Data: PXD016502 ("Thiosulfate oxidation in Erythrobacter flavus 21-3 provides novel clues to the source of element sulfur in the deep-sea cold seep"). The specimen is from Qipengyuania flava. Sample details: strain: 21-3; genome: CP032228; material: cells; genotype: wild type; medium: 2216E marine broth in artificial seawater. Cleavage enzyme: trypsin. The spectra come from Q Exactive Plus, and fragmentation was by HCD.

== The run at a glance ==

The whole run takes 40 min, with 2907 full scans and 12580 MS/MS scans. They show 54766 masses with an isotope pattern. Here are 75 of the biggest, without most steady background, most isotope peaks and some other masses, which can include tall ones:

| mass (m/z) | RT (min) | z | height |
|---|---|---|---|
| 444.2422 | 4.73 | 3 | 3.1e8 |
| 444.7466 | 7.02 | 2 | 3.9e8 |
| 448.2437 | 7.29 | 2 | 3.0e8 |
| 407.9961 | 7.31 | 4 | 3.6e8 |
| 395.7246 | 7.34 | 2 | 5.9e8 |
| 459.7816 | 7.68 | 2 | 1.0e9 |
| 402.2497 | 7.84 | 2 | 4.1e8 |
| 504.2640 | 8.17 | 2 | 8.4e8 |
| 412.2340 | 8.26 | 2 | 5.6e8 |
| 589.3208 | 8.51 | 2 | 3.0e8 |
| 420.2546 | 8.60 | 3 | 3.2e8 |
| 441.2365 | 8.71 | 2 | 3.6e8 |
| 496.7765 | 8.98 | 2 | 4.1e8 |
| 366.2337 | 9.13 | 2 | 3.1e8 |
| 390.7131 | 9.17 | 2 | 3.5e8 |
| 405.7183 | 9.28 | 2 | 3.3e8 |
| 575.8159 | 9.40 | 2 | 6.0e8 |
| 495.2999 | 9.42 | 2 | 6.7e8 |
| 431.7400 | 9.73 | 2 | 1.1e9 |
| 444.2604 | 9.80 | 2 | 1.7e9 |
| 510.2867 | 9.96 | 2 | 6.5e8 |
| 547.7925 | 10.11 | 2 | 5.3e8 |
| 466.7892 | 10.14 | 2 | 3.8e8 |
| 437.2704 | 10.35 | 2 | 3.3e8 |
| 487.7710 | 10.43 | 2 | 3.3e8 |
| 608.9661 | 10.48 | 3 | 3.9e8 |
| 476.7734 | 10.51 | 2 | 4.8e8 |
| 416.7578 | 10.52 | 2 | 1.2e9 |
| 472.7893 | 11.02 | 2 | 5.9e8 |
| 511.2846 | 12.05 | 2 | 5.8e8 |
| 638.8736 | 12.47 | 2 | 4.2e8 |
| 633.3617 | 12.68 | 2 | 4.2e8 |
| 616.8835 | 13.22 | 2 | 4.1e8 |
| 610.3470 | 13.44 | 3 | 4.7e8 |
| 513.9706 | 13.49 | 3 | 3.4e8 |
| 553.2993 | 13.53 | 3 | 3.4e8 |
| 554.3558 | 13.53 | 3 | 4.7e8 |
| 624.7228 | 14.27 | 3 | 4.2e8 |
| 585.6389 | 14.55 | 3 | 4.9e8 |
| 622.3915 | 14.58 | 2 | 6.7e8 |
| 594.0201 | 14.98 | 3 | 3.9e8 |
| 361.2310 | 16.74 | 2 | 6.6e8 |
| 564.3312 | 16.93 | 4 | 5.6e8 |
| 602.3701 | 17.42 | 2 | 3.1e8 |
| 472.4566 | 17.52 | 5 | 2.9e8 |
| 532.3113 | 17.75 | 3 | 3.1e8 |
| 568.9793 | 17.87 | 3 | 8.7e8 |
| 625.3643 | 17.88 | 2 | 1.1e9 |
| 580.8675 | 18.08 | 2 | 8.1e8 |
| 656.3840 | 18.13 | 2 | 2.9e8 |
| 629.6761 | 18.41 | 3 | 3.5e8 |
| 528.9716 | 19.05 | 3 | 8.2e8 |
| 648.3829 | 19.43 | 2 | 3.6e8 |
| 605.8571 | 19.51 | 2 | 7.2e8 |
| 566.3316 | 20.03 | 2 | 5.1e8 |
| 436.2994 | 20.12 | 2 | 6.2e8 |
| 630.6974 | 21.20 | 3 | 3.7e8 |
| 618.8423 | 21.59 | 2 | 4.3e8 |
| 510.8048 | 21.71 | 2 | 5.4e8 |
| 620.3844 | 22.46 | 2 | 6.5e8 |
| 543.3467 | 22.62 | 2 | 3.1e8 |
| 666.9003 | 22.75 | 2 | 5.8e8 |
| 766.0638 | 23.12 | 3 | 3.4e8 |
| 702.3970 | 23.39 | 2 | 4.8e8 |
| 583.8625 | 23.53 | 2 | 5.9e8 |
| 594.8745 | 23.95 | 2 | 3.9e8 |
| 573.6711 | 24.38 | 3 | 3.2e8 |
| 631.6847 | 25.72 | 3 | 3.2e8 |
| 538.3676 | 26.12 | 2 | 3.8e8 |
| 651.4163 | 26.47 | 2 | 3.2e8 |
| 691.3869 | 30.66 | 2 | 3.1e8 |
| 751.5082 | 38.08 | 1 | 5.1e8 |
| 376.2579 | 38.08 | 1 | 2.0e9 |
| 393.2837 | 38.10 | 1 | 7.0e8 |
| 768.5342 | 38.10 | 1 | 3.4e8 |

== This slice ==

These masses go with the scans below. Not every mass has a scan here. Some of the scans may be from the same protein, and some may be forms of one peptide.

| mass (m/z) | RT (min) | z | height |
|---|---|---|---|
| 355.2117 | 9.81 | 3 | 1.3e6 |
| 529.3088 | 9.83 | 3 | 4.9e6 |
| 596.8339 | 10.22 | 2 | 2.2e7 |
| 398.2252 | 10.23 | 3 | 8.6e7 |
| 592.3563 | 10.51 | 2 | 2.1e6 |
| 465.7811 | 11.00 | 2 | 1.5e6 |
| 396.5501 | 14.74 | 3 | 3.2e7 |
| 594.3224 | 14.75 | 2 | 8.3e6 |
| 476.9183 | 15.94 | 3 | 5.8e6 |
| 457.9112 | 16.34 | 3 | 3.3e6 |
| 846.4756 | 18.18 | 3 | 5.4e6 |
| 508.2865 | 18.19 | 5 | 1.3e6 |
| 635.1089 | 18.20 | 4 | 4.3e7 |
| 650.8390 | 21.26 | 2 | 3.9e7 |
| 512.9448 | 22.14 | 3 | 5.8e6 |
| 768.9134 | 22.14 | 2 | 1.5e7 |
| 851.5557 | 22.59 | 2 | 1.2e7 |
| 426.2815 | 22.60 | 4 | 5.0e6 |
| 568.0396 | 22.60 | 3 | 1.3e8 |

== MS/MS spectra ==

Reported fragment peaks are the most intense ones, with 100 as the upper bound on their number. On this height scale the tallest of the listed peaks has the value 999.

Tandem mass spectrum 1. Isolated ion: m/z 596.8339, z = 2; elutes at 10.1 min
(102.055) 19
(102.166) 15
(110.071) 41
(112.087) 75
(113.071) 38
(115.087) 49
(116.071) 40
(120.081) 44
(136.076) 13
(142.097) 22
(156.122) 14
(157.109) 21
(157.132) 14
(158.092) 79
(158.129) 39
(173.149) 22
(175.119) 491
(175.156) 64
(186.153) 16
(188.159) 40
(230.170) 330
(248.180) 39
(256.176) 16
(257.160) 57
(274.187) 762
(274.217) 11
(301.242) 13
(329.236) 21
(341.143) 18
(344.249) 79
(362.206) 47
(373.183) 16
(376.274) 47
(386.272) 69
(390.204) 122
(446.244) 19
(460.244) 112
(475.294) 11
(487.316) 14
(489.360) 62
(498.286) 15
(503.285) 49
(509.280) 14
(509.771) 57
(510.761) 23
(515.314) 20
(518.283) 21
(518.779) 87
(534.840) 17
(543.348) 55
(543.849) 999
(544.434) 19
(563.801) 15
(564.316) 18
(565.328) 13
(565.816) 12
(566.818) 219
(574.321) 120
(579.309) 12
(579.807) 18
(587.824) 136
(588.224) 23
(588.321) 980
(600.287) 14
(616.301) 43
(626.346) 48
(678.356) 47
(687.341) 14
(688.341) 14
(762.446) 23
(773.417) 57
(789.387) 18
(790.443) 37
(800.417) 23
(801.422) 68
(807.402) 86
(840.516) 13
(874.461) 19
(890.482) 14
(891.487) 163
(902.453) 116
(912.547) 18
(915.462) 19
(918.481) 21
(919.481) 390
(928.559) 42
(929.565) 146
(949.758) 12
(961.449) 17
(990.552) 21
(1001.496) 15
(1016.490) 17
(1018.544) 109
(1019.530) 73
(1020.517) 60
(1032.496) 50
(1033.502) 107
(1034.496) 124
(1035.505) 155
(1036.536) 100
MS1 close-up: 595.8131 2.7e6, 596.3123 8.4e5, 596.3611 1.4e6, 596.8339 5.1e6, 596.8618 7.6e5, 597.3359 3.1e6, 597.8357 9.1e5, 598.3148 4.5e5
Suggested sequence: [TMT6plex]-ERAGFEVR
Conf.: weak
Alternative assignments: [TMT6plex]-REAGFEVR, very weak
These differ by one swap of neighbours.
Annotation (top candidate): y(1) 175.119 | y(2) 274.187 | y(6) 678.356 | b(2) 515.314 | b(5) 790.443 | b(6) 919.481 | b(6)(2+) 460.244 | b(7) 1018.544 | y(1)-18 157.109 | y(1)-17 158.092 | y(2)-18 256.176 | y(2)-17 257.160 | b(2)-17 498.286 | b(4)-17 626.346 | b(5)-17 773.417 | b(6)-17 902.453 | a(2) 487.316 | a(5) 762.446 | a(6) 891.487 | a(7) 990.552 | precursor-18(2+) 587.824 | precursor-17(2+) 588.321 | immonium E 102.055 | immonium R-17 112.087 | immonium F 120.081 | cleaved tag 230.170

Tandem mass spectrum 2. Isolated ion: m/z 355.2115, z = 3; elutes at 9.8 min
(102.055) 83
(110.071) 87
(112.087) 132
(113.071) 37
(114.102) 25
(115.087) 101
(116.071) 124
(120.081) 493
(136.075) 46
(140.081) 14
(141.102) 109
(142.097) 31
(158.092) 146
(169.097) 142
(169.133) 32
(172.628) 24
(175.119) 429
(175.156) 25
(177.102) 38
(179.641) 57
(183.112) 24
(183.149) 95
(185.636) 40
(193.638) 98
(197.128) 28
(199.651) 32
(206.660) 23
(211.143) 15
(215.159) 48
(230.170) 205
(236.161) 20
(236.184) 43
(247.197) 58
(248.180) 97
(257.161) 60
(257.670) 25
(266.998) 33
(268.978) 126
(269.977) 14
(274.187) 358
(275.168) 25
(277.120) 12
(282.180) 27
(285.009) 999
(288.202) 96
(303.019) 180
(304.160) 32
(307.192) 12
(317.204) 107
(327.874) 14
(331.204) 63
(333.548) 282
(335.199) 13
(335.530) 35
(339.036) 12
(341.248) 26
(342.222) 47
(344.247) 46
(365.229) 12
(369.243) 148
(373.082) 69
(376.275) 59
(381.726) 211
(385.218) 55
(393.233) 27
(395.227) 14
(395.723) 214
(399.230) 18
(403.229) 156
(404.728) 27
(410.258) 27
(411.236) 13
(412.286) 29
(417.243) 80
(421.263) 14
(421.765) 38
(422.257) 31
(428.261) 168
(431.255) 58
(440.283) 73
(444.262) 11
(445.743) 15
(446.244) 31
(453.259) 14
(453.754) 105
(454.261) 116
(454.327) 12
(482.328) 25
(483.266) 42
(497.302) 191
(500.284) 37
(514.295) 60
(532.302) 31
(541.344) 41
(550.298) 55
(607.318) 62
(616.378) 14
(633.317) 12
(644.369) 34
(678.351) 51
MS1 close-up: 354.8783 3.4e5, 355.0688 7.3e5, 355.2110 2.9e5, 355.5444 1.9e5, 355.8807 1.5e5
Suggested sequence: [TMT6plex]-RAGFEVR
Conf.: very strong
Annotation: y(1) 175.119 | y(2) 274.187 | y(3) 403.229 | y(4) 550.298 | y(5) 607.318 | y(5)(2+) 304.160 | y(6) 678.351 | b(1)(2+) 193.638 | b(3)(2+) 257.670 | b(4)(2+) 331.204 | b(5)(2+) 395.723 | y(1)-17 158.092 | y(2)-17 257.161 | y(3)-18 385.218 | b(2)-17 440.283 | b(3)-17 497.302 | b(4)-17 644.369 | immonium E 102.055 | immonium R-17 112.087 | immonium F 120.081 | cleaved tag 230.170

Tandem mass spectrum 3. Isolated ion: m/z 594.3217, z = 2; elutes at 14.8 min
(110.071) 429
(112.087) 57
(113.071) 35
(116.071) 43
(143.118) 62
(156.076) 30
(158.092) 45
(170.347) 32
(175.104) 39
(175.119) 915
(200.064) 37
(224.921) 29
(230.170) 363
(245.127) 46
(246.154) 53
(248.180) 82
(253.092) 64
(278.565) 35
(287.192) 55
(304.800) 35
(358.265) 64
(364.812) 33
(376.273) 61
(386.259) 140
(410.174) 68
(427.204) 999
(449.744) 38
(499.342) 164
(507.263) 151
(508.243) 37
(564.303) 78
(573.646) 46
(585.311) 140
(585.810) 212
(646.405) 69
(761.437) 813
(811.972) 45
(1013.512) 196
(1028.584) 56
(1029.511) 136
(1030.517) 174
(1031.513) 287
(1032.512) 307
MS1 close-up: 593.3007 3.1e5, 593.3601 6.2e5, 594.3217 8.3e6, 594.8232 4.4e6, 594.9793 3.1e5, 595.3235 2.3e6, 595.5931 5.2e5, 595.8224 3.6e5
Suggested sequence: [TMT6plex]-GVLFDHDR
Conf.: very strong
Annotation: y(1) 175.119 | y(3) 427.204 | b(1) 287.192 | b(2) 386.259 | b(3) 499.342 | b(4) 646.405 | b(5) 761.437 | b(6)(2+) 449.744 | b(7) 1013.512 | b(7)(2+) 507.263 | y(1)-17 158.092 | y(3)-17 410.174 | a(2) 358.265 | precursor-18(2+) 585.311 | precursor-17(2+) 585.810 | DH internal 253.092 | immonium H 110.071 | immonium R-17 112.087 | cleaved tag 230.170

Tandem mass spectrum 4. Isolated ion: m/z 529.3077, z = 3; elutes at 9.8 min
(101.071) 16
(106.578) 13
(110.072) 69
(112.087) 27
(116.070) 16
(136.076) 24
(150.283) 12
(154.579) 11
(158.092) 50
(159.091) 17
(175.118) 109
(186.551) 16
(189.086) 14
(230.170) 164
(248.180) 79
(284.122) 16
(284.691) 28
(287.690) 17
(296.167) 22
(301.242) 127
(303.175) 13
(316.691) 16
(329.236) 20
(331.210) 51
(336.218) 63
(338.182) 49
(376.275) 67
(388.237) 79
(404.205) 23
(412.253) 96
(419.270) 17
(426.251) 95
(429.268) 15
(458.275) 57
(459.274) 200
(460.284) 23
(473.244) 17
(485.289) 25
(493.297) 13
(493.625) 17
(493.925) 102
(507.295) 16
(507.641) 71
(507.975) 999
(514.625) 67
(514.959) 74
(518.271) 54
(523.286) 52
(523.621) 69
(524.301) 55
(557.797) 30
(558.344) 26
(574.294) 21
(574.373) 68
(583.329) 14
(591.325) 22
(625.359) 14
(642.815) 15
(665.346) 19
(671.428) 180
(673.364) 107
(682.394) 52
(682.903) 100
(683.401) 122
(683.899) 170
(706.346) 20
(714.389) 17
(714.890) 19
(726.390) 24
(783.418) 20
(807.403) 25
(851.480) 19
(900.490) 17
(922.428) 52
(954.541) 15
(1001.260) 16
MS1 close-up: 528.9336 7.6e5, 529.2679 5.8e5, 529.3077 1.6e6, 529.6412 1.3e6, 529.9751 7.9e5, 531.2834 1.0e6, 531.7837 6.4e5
Suggested sequence: [TMT6plex]-VM[Oxidation]RPGEPPTK[TMT6plex]
Conf.: weak
Annotation: y(1) 376.275 | y(3) 574.373 | y(3)(2+) 287.690 | y(4) 671.428 | y(4)(2+) 336.218 | y(7) 954.541 | b(1) 329.236 | b(3)(2+) 316.691 | a(1) 301.242 | precursor-64(3+) 507.975 | immonium R-17 112.087 | cleaved tag 230.170

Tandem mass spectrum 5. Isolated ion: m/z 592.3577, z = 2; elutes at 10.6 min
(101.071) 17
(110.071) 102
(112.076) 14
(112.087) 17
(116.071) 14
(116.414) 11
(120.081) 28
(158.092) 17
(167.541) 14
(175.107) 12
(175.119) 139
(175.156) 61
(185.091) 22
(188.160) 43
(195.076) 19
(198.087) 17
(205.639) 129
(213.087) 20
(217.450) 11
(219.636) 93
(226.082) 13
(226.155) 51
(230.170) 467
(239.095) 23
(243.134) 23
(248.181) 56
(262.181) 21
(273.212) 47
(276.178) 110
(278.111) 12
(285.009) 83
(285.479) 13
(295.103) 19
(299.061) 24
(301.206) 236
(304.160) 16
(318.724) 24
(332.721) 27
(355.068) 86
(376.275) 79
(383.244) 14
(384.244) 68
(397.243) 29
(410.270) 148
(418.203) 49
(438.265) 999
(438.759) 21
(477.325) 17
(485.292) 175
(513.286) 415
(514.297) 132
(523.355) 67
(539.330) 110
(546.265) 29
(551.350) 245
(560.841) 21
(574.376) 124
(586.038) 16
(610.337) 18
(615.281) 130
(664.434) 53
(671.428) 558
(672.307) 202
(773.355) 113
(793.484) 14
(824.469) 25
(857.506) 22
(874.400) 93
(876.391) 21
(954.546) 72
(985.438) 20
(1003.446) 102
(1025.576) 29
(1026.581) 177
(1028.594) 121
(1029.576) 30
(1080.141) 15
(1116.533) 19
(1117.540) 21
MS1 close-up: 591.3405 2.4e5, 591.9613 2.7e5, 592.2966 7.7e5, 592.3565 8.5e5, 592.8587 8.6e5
Suggested sequence: [TMT6plex]-PGEPPTK[TMT6plex]
Conf.: very strong
Annotation: y(1) 376.275 | y(2) 477.325 | y(3) 574.376 | y(4) 671.428 | b(2) 384.244 | b(3) 513.286 | b(4) 610.337 | a(3) 485.292 | cleaved tag 230.170

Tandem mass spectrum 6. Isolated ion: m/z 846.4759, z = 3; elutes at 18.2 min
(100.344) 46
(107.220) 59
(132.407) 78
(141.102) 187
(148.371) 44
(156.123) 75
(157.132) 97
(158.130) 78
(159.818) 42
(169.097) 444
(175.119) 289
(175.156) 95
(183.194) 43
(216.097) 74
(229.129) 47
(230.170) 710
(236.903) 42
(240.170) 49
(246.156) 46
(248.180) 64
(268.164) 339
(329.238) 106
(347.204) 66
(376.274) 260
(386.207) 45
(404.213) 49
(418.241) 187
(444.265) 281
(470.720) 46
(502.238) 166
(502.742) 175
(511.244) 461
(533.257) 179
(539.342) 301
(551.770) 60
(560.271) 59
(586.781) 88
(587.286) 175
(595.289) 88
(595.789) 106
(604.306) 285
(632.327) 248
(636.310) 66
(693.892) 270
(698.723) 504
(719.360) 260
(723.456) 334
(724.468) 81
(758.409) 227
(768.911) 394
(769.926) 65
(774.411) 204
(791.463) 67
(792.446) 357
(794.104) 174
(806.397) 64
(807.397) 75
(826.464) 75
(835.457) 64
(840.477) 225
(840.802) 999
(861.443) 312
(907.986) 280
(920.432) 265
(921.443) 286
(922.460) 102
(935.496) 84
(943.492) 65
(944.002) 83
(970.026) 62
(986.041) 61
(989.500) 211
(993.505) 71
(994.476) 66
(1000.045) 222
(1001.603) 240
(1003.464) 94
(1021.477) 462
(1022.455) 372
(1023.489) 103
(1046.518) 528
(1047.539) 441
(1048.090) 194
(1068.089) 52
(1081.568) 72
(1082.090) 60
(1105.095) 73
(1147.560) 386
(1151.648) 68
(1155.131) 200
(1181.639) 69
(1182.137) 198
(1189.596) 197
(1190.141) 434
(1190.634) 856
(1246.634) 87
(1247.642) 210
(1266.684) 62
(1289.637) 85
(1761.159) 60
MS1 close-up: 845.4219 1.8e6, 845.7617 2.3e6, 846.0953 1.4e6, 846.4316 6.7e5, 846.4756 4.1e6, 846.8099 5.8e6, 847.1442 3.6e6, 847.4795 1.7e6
Suggested sequence: [TMT6plex]-VDK[TMT6plex]AENRDEGLEAIYK[TMT6plex]
Conf.: very strong
Annotation: y(1) 376.274 | y(2) 539.342 | y(4) 723.456 | y(8) 1151.648 | y(9) 1266.684 | y(11)(2+) 768.911 | y(14)(3+) 698.723 | y(15)(2+) 1105.095 | b(1) 329.238 | b(2) 444.265 | b(5) 1001.603 | b(8)(2+) 693.892 | b(9)(2+) 758.409 | b(12)(2+) 907.986 | b(13)(2+) 943.492 | b(14)(2+) 1000.045 | b(15)(2+) 1081.568 | y(5)-17(2+) 418.241 | precursor-18(3+) 840.477 | precursor-17(3+) 840.802 | cleaved tag 230.170

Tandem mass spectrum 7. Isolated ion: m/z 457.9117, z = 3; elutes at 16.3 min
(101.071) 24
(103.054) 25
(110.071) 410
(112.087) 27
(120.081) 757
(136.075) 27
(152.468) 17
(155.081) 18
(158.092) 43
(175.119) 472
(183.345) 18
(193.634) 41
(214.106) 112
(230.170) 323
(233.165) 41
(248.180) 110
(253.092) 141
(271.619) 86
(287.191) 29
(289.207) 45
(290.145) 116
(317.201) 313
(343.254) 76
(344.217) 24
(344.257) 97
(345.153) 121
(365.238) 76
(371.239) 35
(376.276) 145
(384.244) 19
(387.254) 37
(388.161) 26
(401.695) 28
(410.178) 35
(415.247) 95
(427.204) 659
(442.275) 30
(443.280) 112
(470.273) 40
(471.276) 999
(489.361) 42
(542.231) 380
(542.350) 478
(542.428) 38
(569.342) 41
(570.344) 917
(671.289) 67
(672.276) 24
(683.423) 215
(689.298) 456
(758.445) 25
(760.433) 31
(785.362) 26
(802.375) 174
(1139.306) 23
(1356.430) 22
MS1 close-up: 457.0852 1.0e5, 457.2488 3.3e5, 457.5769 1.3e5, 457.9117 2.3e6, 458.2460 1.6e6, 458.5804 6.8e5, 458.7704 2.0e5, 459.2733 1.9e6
Relative to scan 3, the neutral mass is about 184.08 Da heavier. Shared peaks include that scan's y(1) and y(3). Shifted by that mass: that scan's b(1) to 471.276 (b(3) here), b(2) to 570.344 (b(4) here), b(3) to 683.423 (b(5) here).
Suggested sequence: [TMT6plex]-SPGVLFDHDR
Conf.: very strong
Annotation: y(1) 175.119 | y(2) 290.145 | y(3) 427.204 | y(3)(2+) 214.106 | y(4) 542.231 | y(4)(2+) 271.619 | y(5) 689.298 | y(5)(2+) 345.153 | y(6) 802.375 | y(6)(2+) 401.695 | b(1) 317.201 | b(3) 471.276 | b(4) 570.344 | b(5) 683.423 | y(1)-17 158.092 | y(3)-17 410.178 | y(5)-18 671.289 | y(5)-17 672.276 | y(6)-17 785.362 | a(1) 289.207 | a(3) 443.280 | a(4) 542.350 | PG internal 155.081 | DH internal 253.092 | immonium H 110.071 | immonium R-17 112.087 | immonium F 120.081 | cleaved tag 230.170

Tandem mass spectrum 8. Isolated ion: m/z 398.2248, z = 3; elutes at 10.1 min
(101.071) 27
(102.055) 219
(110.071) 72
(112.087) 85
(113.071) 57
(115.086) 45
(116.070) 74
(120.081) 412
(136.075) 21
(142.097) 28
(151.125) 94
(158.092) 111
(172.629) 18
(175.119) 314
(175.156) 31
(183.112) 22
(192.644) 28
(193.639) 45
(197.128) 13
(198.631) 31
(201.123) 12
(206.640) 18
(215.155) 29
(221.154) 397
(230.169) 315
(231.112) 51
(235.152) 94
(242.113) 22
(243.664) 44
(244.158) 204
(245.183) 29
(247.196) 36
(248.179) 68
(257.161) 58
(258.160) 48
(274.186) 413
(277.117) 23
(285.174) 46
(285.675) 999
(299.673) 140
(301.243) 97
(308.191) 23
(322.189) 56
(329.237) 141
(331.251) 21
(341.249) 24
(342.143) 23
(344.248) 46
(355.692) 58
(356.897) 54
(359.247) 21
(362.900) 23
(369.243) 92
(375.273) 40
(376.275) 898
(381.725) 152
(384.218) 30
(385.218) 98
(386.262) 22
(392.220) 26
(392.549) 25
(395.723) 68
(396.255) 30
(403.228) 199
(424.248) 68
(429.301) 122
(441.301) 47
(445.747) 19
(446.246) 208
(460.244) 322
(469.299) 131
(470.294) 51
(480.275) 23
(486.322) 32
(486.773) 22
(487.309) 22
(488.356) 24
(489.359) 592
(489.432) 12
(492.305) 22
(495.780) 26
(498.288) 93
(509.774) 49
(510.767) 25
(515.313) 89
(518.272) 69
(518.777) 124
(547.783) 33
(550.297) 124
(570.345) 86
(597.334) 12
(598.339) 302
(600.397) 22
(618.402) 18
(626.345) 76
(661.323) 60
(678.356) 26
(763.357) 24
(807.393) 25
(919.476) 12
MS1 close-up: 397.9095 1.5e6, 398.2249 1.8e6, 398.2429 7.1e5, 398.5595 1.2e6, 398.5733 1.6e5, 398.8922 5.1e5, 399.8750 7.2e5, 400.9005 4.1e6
Relative to scan 2, this peptide measures about 129.04 Da heavier. Recurring here: that scan's y(1), y(2), y(3), y(4) and y(6). Moved by the same mass, divided by the ion's charge: scan 2's b(1)(2+) to 258.160 (b(2)(2+) here), b(3)(2+) to 322.189 (b(4)(2+) here), b(4)(2+) to 395.723 (b(5)(2+) here), b(5)(2+) to 460.244 (b(6)(2+) here).
Suggested sequence: [TMT6plex]-ERAGFEVR
Conf.: strong
Annotation: y(1) 175.119 | y(2) 274.186 | y(3) 403.228 | y(4) 550.297 | y(6) 678.356 | b(2) 515.313 | b(2)(2+) 258.160 | b(4)(2+) 322.189 | b(5)(2+) 395.723 | b(6) 919.476 | b(6)(2+) 460.244 | b(7)(2+) 509.774 | y(1)-17 158.092 | y(2)-17 257.161 | y(3)-18 385.218 | y(6)-17 661.323 | b(2)-17 498.288 | b(4)-17 626.345 | precursor-18(3+) 392.220 | precursor-17(3+) 392.549 | immonium E 102.055 | immonium R-17 112.087 | immonium F 120.081 | cleaved tag 230.169

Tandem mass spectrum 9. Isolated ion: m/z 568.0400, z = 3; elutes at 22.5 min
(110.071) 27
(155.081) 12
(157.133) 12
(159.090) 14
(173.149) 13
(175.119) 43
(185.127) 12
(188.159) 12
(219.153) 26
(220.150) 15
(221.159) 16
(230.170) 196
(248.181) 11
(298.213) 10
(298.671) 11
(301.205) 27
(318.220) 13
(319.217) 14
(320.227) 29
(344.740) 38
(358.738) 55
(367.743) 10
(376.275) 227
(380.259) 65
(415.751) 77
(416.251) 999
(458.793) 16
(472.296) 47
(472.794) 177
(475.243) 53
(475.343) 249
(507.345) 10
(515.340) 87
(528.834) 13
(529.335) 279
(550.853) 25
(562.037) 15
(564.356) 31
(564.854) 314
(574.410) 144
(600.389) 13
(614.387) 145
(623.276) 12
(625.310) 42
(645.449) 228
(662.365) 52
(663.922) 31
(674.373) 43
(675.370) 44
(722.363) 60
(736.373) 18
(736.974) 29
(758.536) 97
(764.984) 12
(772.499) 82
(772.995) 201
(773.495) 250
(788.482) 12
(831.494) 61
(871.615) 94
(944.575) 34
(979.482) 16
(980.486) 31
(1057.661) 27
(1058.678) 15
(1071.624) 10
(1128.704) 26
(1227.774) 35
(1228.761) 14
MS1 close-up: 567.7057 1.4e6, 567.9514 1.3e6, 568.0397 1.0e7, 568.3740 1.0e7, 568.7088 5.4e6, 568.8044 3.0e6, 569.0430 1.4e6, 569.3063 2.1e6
Suggested sequence: [TMT6plex]-K[TMT6plex]EDILAVVK[TMT6plex]
Conf.: very strong
Annotation: y(1) 376.275 | y(2) 475.343 | y(3) 574.410 | y(4) 645.449 | y(5) 758.536 | y(6) 871.615 | b(2)(2+) 358.738 | b(3) 831.494 | b(3)(2+) 416.251 | b(4) 944.575 | b(4)(2+) 472.794 | b(5) 1057.661 | b(5)(2+) 529.335 | b(6) 1128.704 | b(6)(2+) 564.854 | b(7) 1227.774 | b(7)(2+) 614.387 | b(8)(2+) 663.922 | precursor-18(3+) 562.037 | LA-28 internal 157.133 | LA internal 185.127 | ILA internal 298.213 | cleaved tag 230.170

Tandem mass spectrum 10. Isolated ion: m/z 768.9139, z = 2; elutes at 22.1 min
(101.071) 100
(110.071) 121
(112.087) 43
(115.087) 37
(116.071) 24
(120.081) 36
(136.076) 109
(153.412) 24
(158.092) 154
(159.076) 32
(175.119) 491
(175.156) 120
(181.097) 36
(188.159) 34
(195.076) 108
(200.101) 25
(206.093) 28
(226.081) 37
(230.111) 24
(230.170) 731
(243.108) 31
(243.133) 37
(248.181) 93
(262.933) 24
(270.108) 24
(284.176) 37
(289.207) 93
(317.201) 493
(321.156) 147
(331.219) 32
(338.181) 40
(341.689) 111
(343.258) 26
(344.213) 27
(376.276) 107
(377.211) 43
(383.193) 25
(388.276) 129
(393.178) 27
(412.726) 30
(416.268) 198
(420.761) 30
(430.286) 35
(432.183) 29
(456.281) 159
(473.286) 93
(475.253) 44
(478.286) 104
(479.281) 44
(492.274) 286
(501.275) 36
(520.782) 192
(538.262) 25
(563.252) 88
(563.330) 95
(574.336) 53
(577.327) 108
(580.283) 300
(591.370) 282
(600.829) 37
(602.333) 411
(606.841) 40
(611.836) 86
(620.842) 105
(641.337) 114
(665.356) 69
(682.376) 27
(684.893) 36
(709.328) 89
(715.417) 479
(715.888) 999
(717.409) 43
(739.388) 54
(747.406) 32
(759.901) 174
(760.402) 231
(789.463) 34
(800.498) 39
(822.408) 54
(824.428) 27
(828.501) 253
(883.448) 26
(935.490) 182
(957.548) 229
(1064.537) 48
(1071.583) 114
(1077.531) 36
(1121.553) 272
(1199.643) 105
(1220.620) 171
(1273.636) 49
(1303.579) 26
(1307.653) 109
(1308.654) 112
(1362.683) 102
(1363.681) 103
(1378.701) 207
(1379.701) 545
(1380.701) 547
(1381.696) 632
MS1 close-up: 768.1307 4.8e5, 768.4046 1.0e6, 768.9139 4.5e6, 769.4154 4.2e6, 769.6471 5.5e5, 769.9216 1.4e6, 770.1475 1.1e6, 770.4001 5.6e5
Suggested sequence: [TMT6plex]-SVGELLENQYR
Conf.: very strong
Annotation: y(1) 175.119 | y(2) 338.181 | y(4) 580.283 | y(5) 709.328 | y(6) 822.408 | y(7) 935.490 | y(8) 1064.537 | y(9) 1121.553 | y(10) 1220.620 | b(1) 317.201 | b(2) 416.268 | b(3) 473.286 | b(4) 602.333 | b(5) 715.417 | b(6) 828.501 | b(7) 957.548 | b(8) 1071.583 | b(9) 1199.643 | y(1)-17 158.092 | y(2)-17 321.156 | y(4)-17 563.252 | a(1) 289.207 | a(2) 388.276 | a(4) 574.336 | precursor-18(2+) 759.901 | precursor-17(2+) 760.402 | immonium Q 101.071 | immonium R-17 112.087 | immonium Y 136.076 | cleaved tag 230.170

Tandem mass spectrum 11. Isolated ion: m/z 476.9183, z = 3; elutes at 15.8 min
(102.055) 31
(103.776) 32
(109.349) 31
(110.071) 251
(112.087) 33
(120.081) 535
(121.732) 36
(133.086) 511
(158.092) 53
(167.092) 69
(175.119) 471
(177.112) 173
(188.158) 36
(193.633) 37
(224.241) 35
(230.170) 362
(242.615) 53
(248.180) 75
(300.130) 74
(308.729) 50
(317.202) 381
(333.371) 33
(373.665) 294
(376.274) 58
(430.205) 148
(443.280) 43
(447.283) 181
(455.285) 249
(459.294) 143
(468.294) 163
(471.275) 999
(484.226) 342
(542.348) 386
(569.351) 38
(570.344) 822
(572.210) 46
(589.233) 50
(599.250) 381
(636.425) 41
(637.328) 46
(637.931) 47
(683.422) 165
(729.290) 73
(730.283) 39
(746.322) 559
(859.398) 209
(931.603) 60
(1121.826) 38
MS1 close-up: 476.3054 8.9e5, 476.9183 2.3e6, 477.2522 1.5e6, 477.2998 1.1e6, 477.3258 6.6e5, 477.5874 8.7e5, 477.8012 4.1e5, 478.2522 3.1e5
Against scan 7, this peptide measures about 57.02 Da heavier. Shared peaks include that scan's b(1), b(3), b(4), b(5) and y(1). Moved by the same mass, divided by the ion's charge: scan 7's y(3) to 484.226, y(3)(2+) to 242.615, y(4) to 599.250, y(4)(2+) to 300.130, y(5) to 746.322.
Suggested sequence: [TMT6plex]-SPGVLFDH[Carbamidomethyl]DR
Conf.: weak
Alternative assignments: [TMT6plex]-SPGVLFDHD[Carbamidomethyl]R, very weak
Too few site-determining ions to place the modification firmly.
Annotation (top candidate): y(1) 175.119 | y(3) 484.226 | y(3)(2+) 242.615 | y(4) 599.250 | y(4)(2+) 300.130 | y(5) 746.322 | y(5)(2+) 373.665 | y(6) 859.398 | y(6)(2+) 430.205 | b(1) 317.202 | b(3) 471.275 | b(4) 570.344 | b(5) 683.422 | y(1)-17 158.092 | y(5)-17 729.290 | a(3) 443.280 | a(4) 542.348 | FDH[Carbamidomethyl]D internal 572.210 | immonium H 110.071 | immonium R-17 112.087 | immonium F 120.081 | cleaved tag 230.170

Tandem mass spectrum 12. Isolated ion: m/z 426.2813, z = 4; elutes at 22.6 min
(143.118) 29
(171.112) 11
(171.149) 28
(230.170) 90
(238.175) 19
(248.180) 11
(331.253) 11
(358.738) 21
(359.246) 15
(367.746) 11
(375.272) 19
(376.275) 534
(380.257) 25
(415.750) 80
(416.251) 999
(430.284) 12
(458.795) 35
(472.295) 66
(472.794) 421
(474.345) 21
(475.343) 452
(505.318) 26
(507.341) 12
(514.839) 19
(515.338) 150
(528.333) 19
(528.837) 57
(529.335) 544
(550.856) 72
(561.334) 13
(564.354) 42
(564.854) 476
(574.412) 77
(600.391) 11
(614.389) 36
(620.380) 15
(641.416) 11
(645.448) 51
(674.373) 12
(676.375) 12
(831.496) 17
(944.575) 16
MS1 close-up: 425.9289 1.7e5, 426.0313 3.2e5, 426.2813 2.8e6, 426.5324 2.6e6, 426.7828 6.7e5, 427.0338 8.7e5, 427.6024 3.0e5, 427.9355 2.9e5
Same neutral mass as scan 9, at another charge and at about the same time. The peaks in common include that scan's b(4)(2+), b(5)(2+), b(6)(2+), b(7)(2+), y(1), y(2), y(3) and y(4).
Suggested sequence: [TMT6plex]-K[TMT6plex]EDILAVVK[TMT6plex]
Conf.: very strong
Annotation: y(1) 376.275 | y(2) 475.343 | y(2)(2+) 238.175 | y(3) 574.412 | y(4) 645.448 | b(2)(2+) 358.738 | b(3) 831.496 | b(3)(2+) 416.251 | b(4) 944.575 | b(4)(2+) 472.794 | b(5)(2+) 529.335 | b(6)(2+) 564.854 | b(7)(2+) 614.389 | y(1)-17 359.246 | AV-28 internal 143.118 | AV internal 171.112 | cleaved tag 230.170

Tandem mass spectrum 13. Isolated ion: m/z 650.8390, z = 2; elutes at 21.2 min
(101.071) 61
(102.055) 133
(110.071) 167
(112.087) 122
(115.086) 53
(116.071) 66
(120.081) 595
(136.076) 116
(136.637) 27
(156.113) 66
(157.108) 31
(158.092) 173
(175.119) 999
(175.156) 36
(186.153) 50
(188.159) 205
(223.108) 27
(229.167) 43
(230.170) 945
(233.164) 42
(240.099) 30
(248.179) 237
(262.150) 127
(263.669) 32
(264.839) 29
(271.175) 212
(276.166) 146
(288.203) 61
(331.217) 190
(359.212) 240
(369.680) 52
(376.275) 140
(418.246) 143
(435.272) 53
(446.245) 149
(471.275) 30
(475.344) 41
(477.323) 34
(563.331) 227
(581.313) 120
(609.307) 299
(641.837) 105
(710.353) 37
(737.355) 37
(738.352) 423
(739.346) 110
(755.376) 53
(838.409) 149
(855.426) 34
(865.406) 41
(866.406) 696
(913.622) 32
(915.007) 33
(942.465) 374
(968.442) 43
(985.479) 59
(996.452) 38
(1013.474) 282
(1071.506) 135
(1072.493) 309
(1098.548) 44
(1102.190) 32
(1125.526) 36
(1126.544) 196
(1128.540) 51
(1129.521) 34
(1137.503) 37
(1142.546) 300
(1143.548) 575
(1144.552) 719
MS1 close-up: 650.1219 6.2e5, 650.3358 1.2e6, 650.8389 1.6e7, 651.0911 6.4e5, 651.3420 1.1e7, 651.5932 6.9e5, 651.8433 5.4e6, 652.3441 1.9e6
Suggested sequence: [TMT6plex]-ESYEQFLR
Conf.: very strong
Annotation: y(1) 175.119 | y(2) 288.203 | y(3) 435.272 | y(4) 563.331 | y(6) 855.426 | y(7) 942.465 | b(1) 359.212 | b(2) 446.245 | b(3) 609.307 | b(4) 738.352 | b(5) 866.406 | b(6) 1013.474 | y(1)-18 157.108 | y(1)-17 158.092 | y(2)-17 271.175 | y(6)-17 838.409 | b(6)-17 996.452 | a(1) 331.217 | a(2) 418.246 | a(3) 581.313 | a(4) 710.353 | a(6) 985.479 | precursor-18(2+) 641.837 | immonium Q 101.071 | immonium E 102.055 | immonium R-17 112.087 | immonium F 120.081 | immonium Y 136.076 | cleaved tag 230.170

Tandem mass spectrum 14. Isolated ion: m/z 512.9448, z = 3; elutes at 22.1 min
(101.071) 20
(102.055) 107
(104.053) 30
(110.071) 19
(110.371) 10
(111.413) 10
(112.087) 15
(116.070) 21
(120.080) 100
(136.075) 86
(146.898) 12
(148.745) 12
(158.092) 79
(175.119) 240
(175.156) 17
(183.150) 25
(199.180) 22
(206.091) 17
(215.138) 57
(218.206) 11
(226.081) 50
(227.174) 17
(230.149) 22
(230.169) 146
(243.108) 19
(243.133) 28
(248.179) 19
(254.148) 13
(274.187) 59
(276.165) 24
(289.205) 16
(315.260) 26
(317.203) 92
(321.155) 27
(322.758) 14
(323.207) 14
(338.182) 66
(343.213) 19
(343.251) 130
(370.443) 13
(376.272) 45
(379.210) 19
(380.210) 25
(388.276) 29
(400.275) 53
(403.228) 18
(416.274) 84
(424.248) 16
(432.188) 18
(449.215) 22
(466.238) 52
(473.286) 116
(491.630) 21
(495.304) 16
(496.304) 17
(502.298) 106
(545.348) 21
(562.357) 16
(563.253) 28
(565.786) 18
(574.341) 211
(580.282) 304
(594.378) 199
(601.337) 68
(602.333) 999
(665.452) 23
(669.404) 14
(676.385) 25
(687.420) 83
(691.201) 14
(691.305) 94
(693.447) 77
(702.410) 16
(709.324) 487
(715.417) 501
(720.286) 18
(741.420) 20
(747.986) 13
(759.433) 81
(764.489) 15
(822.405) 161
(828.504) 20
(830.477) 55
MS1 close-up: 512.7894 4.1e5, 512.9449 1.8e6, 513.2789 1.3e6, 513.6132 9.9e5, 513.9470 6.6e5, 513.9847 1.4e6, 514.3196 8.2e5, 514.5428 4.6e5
The same neutral mass as scan 10, in a different charge state and at about the same time. Shared peaks include that scan's b(4), b(5), b(6), y(1), y(2), y(4), y(5) and y(6).
Suggested sequence: [TMT6plex]-SVGELLENQYR
Conf.: very strong
Annotation: y(1) 175.119 | y(2) 338.182 | y(3) 466.238 | y(4) 580.282 | y(5) 709.324 | y(6) 822.405 | b(1) 317.203 | b(2) 416.274 | b(3) 473.286 | b(4) 602.333 | b(5) 715.417 | b(6) 828.504 | y(1)-17 158.092 | y(2)-17 321.155 | y(3)-17 449.215 | y(4)-17 563.253 | y(5)-18 691.305 | a(1) 289.205 | a(2) 388.276 | a(4) 574.341 | a(5) 687.420 | LL-28 internal 199.180 | EL-28 internal 215.138 | LL internal 227.174 | NQ internal 243.108 | EL internal 243.133 | immonium Q 101.071 | immonium E 102.055 | immonium R-17 112.087 | immonium Y 136.075 | cleaved tag 230.169

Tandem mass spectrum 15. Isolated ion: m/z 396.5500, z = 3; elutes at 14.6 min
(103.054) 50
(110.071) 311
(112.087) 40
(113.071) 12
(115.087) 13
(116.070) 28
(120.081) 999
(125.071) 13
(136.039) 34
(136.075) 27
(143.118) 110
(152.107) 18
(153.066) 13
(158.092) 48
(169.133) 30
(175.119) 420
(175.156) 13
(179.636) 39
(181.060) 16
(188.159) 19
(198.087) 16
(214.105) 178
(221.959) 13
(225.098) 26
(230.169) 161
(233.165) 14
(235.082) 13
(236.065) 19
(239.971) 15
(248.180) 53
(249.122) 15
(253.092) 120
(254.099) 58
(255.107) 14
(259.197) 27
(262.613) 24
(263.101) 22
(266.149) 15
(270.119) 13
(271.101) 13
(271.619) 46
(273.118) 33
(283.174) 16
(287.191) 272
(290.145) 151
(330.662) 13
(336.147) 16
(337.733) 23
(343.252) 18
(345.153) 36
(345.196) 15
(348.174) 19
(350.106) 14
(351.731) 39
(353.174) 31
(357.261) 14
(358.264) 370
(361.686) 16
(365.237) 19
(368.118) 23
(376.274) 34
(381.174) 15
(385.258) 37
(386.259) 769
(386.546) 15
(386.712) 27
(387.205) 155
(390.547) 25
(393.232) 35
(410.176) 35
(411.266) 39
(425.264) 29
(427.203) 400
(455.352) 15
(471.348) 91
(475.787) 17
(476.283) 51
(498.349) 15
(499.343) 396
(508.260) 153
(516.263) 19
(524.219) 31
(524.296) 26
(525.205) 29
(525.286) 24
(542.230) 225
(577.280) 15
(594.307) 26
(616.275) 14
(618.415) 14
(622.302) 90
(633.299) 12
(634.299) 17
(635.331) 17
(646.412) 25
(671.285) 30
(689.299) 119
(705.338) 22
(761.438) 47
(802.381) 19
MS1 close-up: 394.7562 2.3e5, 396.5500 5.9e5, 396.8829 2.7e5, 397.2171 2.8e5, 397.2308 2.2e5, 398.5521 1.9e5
Same neutral mass as scan 3, in a different charge state and at about the same time. The peaks in common include that scan's b(1), b(2), b(3), b(4), b(5), y(1) and y(3).
Suggested sequence: [TMT6plex]-GVLFDHDR
Conf.: very strong
Annotation: y(1) 175.119 | y(2) 290.145 | y(3) 427.203 | y(3)(2+) 214.105 | y(4) 542.230 | y(4)(2+) 271.619 | y(5) 689.299 | y(5)(2+) 345.153 | y(6) 802.381 | b(1) 287.191 | b(2) 386.259 | b(3) 499.343 | b(4) 646.412 | b(5) 761.438 | y(1)-17 158.092 | y(2)-17 273.118 | y(3)-17 410.176 | y(4)-18 524.219 | y(4)-17 525.205 | y(4)-18(2+) 262.613 | y(5)-18 671.285 | y(5)-18(2+) 336.147 | a(1) 259.197 | a(2) 358.264 | a(3) 471.348 | a(4) 618.415 | precursor-18(3+) 390.547 | DH-28 internal 225.098 | DH internal 253.092 | FD internal 263.101 | DHD internal 368.118 | immonium H 110.071 | immonium R-17 112.087 | immonium F 120.081 | cleaved tag 230.169

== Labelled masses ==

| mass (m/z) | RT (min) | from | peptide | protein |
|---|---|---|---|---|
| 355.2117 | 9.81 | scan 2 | [TMT6plex]-RAGFEVR | rpoB |
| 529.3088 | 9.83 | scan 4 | [TMT6plex]-VM[Oxidation]RPGEPPTK[TMT6plex] (only a guess) | rpoB, if the peptide is right |
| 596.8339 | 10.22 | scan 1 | [TMT6plex]-ERAGFEVR (only a guess) | rpoB, if the peptide is right |
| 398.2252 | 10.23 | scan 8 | [TMT6plex]-ERAGFEVR | rpoB |
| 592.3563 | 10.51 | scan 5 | [TMT6plex]-PGEPPTK[TMT6plex] | rpoB |
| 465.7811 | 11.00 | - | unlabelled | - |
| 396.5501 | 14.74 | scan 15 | [TMT6plex]-GVLFDHDR | rpoB |
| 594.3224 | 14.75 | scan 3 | [TMT6plex]-GVLFDHDR | rpoB |
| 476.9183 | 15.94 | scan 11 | [TMT6plex]-SPGVLFDH[Carbamidomethyl]DR (uncertain) | rpoB, if the peptide is right |
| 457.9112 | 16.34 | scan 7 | [TMT6plex]-SPGVLFDHDR | rpoB |
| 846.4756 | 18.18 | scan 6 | [TMT6plex]-VDK[TMT6plex]AENRDEGLEAIYK[TMT6plex] | rpoB |
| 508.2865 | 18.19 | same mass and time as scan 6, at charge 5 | [TMT6plex]-VDK[TMT6plex]AENRDEGLEAIYK[TMT6plex] | rpoB |
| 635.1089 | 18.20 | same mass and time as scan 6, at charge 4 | [TMT6plex]-VDK[TMT6plex]AENRDEGLEAIYK[TMT6plex] | rpoB |
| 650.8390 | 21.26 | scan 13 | [TMT6plex]-ESYEQFLR | rpoB |
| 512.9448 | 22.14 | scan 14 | [TMT6plex]-SVGELLENQYR | rpoB |
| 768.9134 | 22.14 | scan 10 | [TMT6plex]-SVGELLENQYR | rpoB |
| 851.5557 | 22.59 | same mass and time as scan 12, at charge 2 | [TMT6plex]-K[TMT6plex]EDILAVVK[TMT6plex] | rpoB |
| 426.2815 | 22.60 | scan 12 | [TMT6plex]-K[TMT6plex]EDILAVVK[TMT6plex] | rpoB |
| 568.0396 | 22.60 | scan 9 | [TMT6plex]-K[TMT6plex]EDILAVVK[TMT6plex] | rpoB |

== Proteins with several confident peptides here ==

- Scans 2, 3, 5, 6, 7, 8, 9, 10, 12, 13, 14 and 15: 9 peptides of DNA-directed RNA polymerase subunit beta (rpoB, A0A5P6N7W0, Qipengyuania flava). These scans cover residues 46-53, 169-178, 376-391, 395-401, 445-453, 478-488 and 564-571 of its 1401 residues. Scans 1, 4 and 11 may belong here too.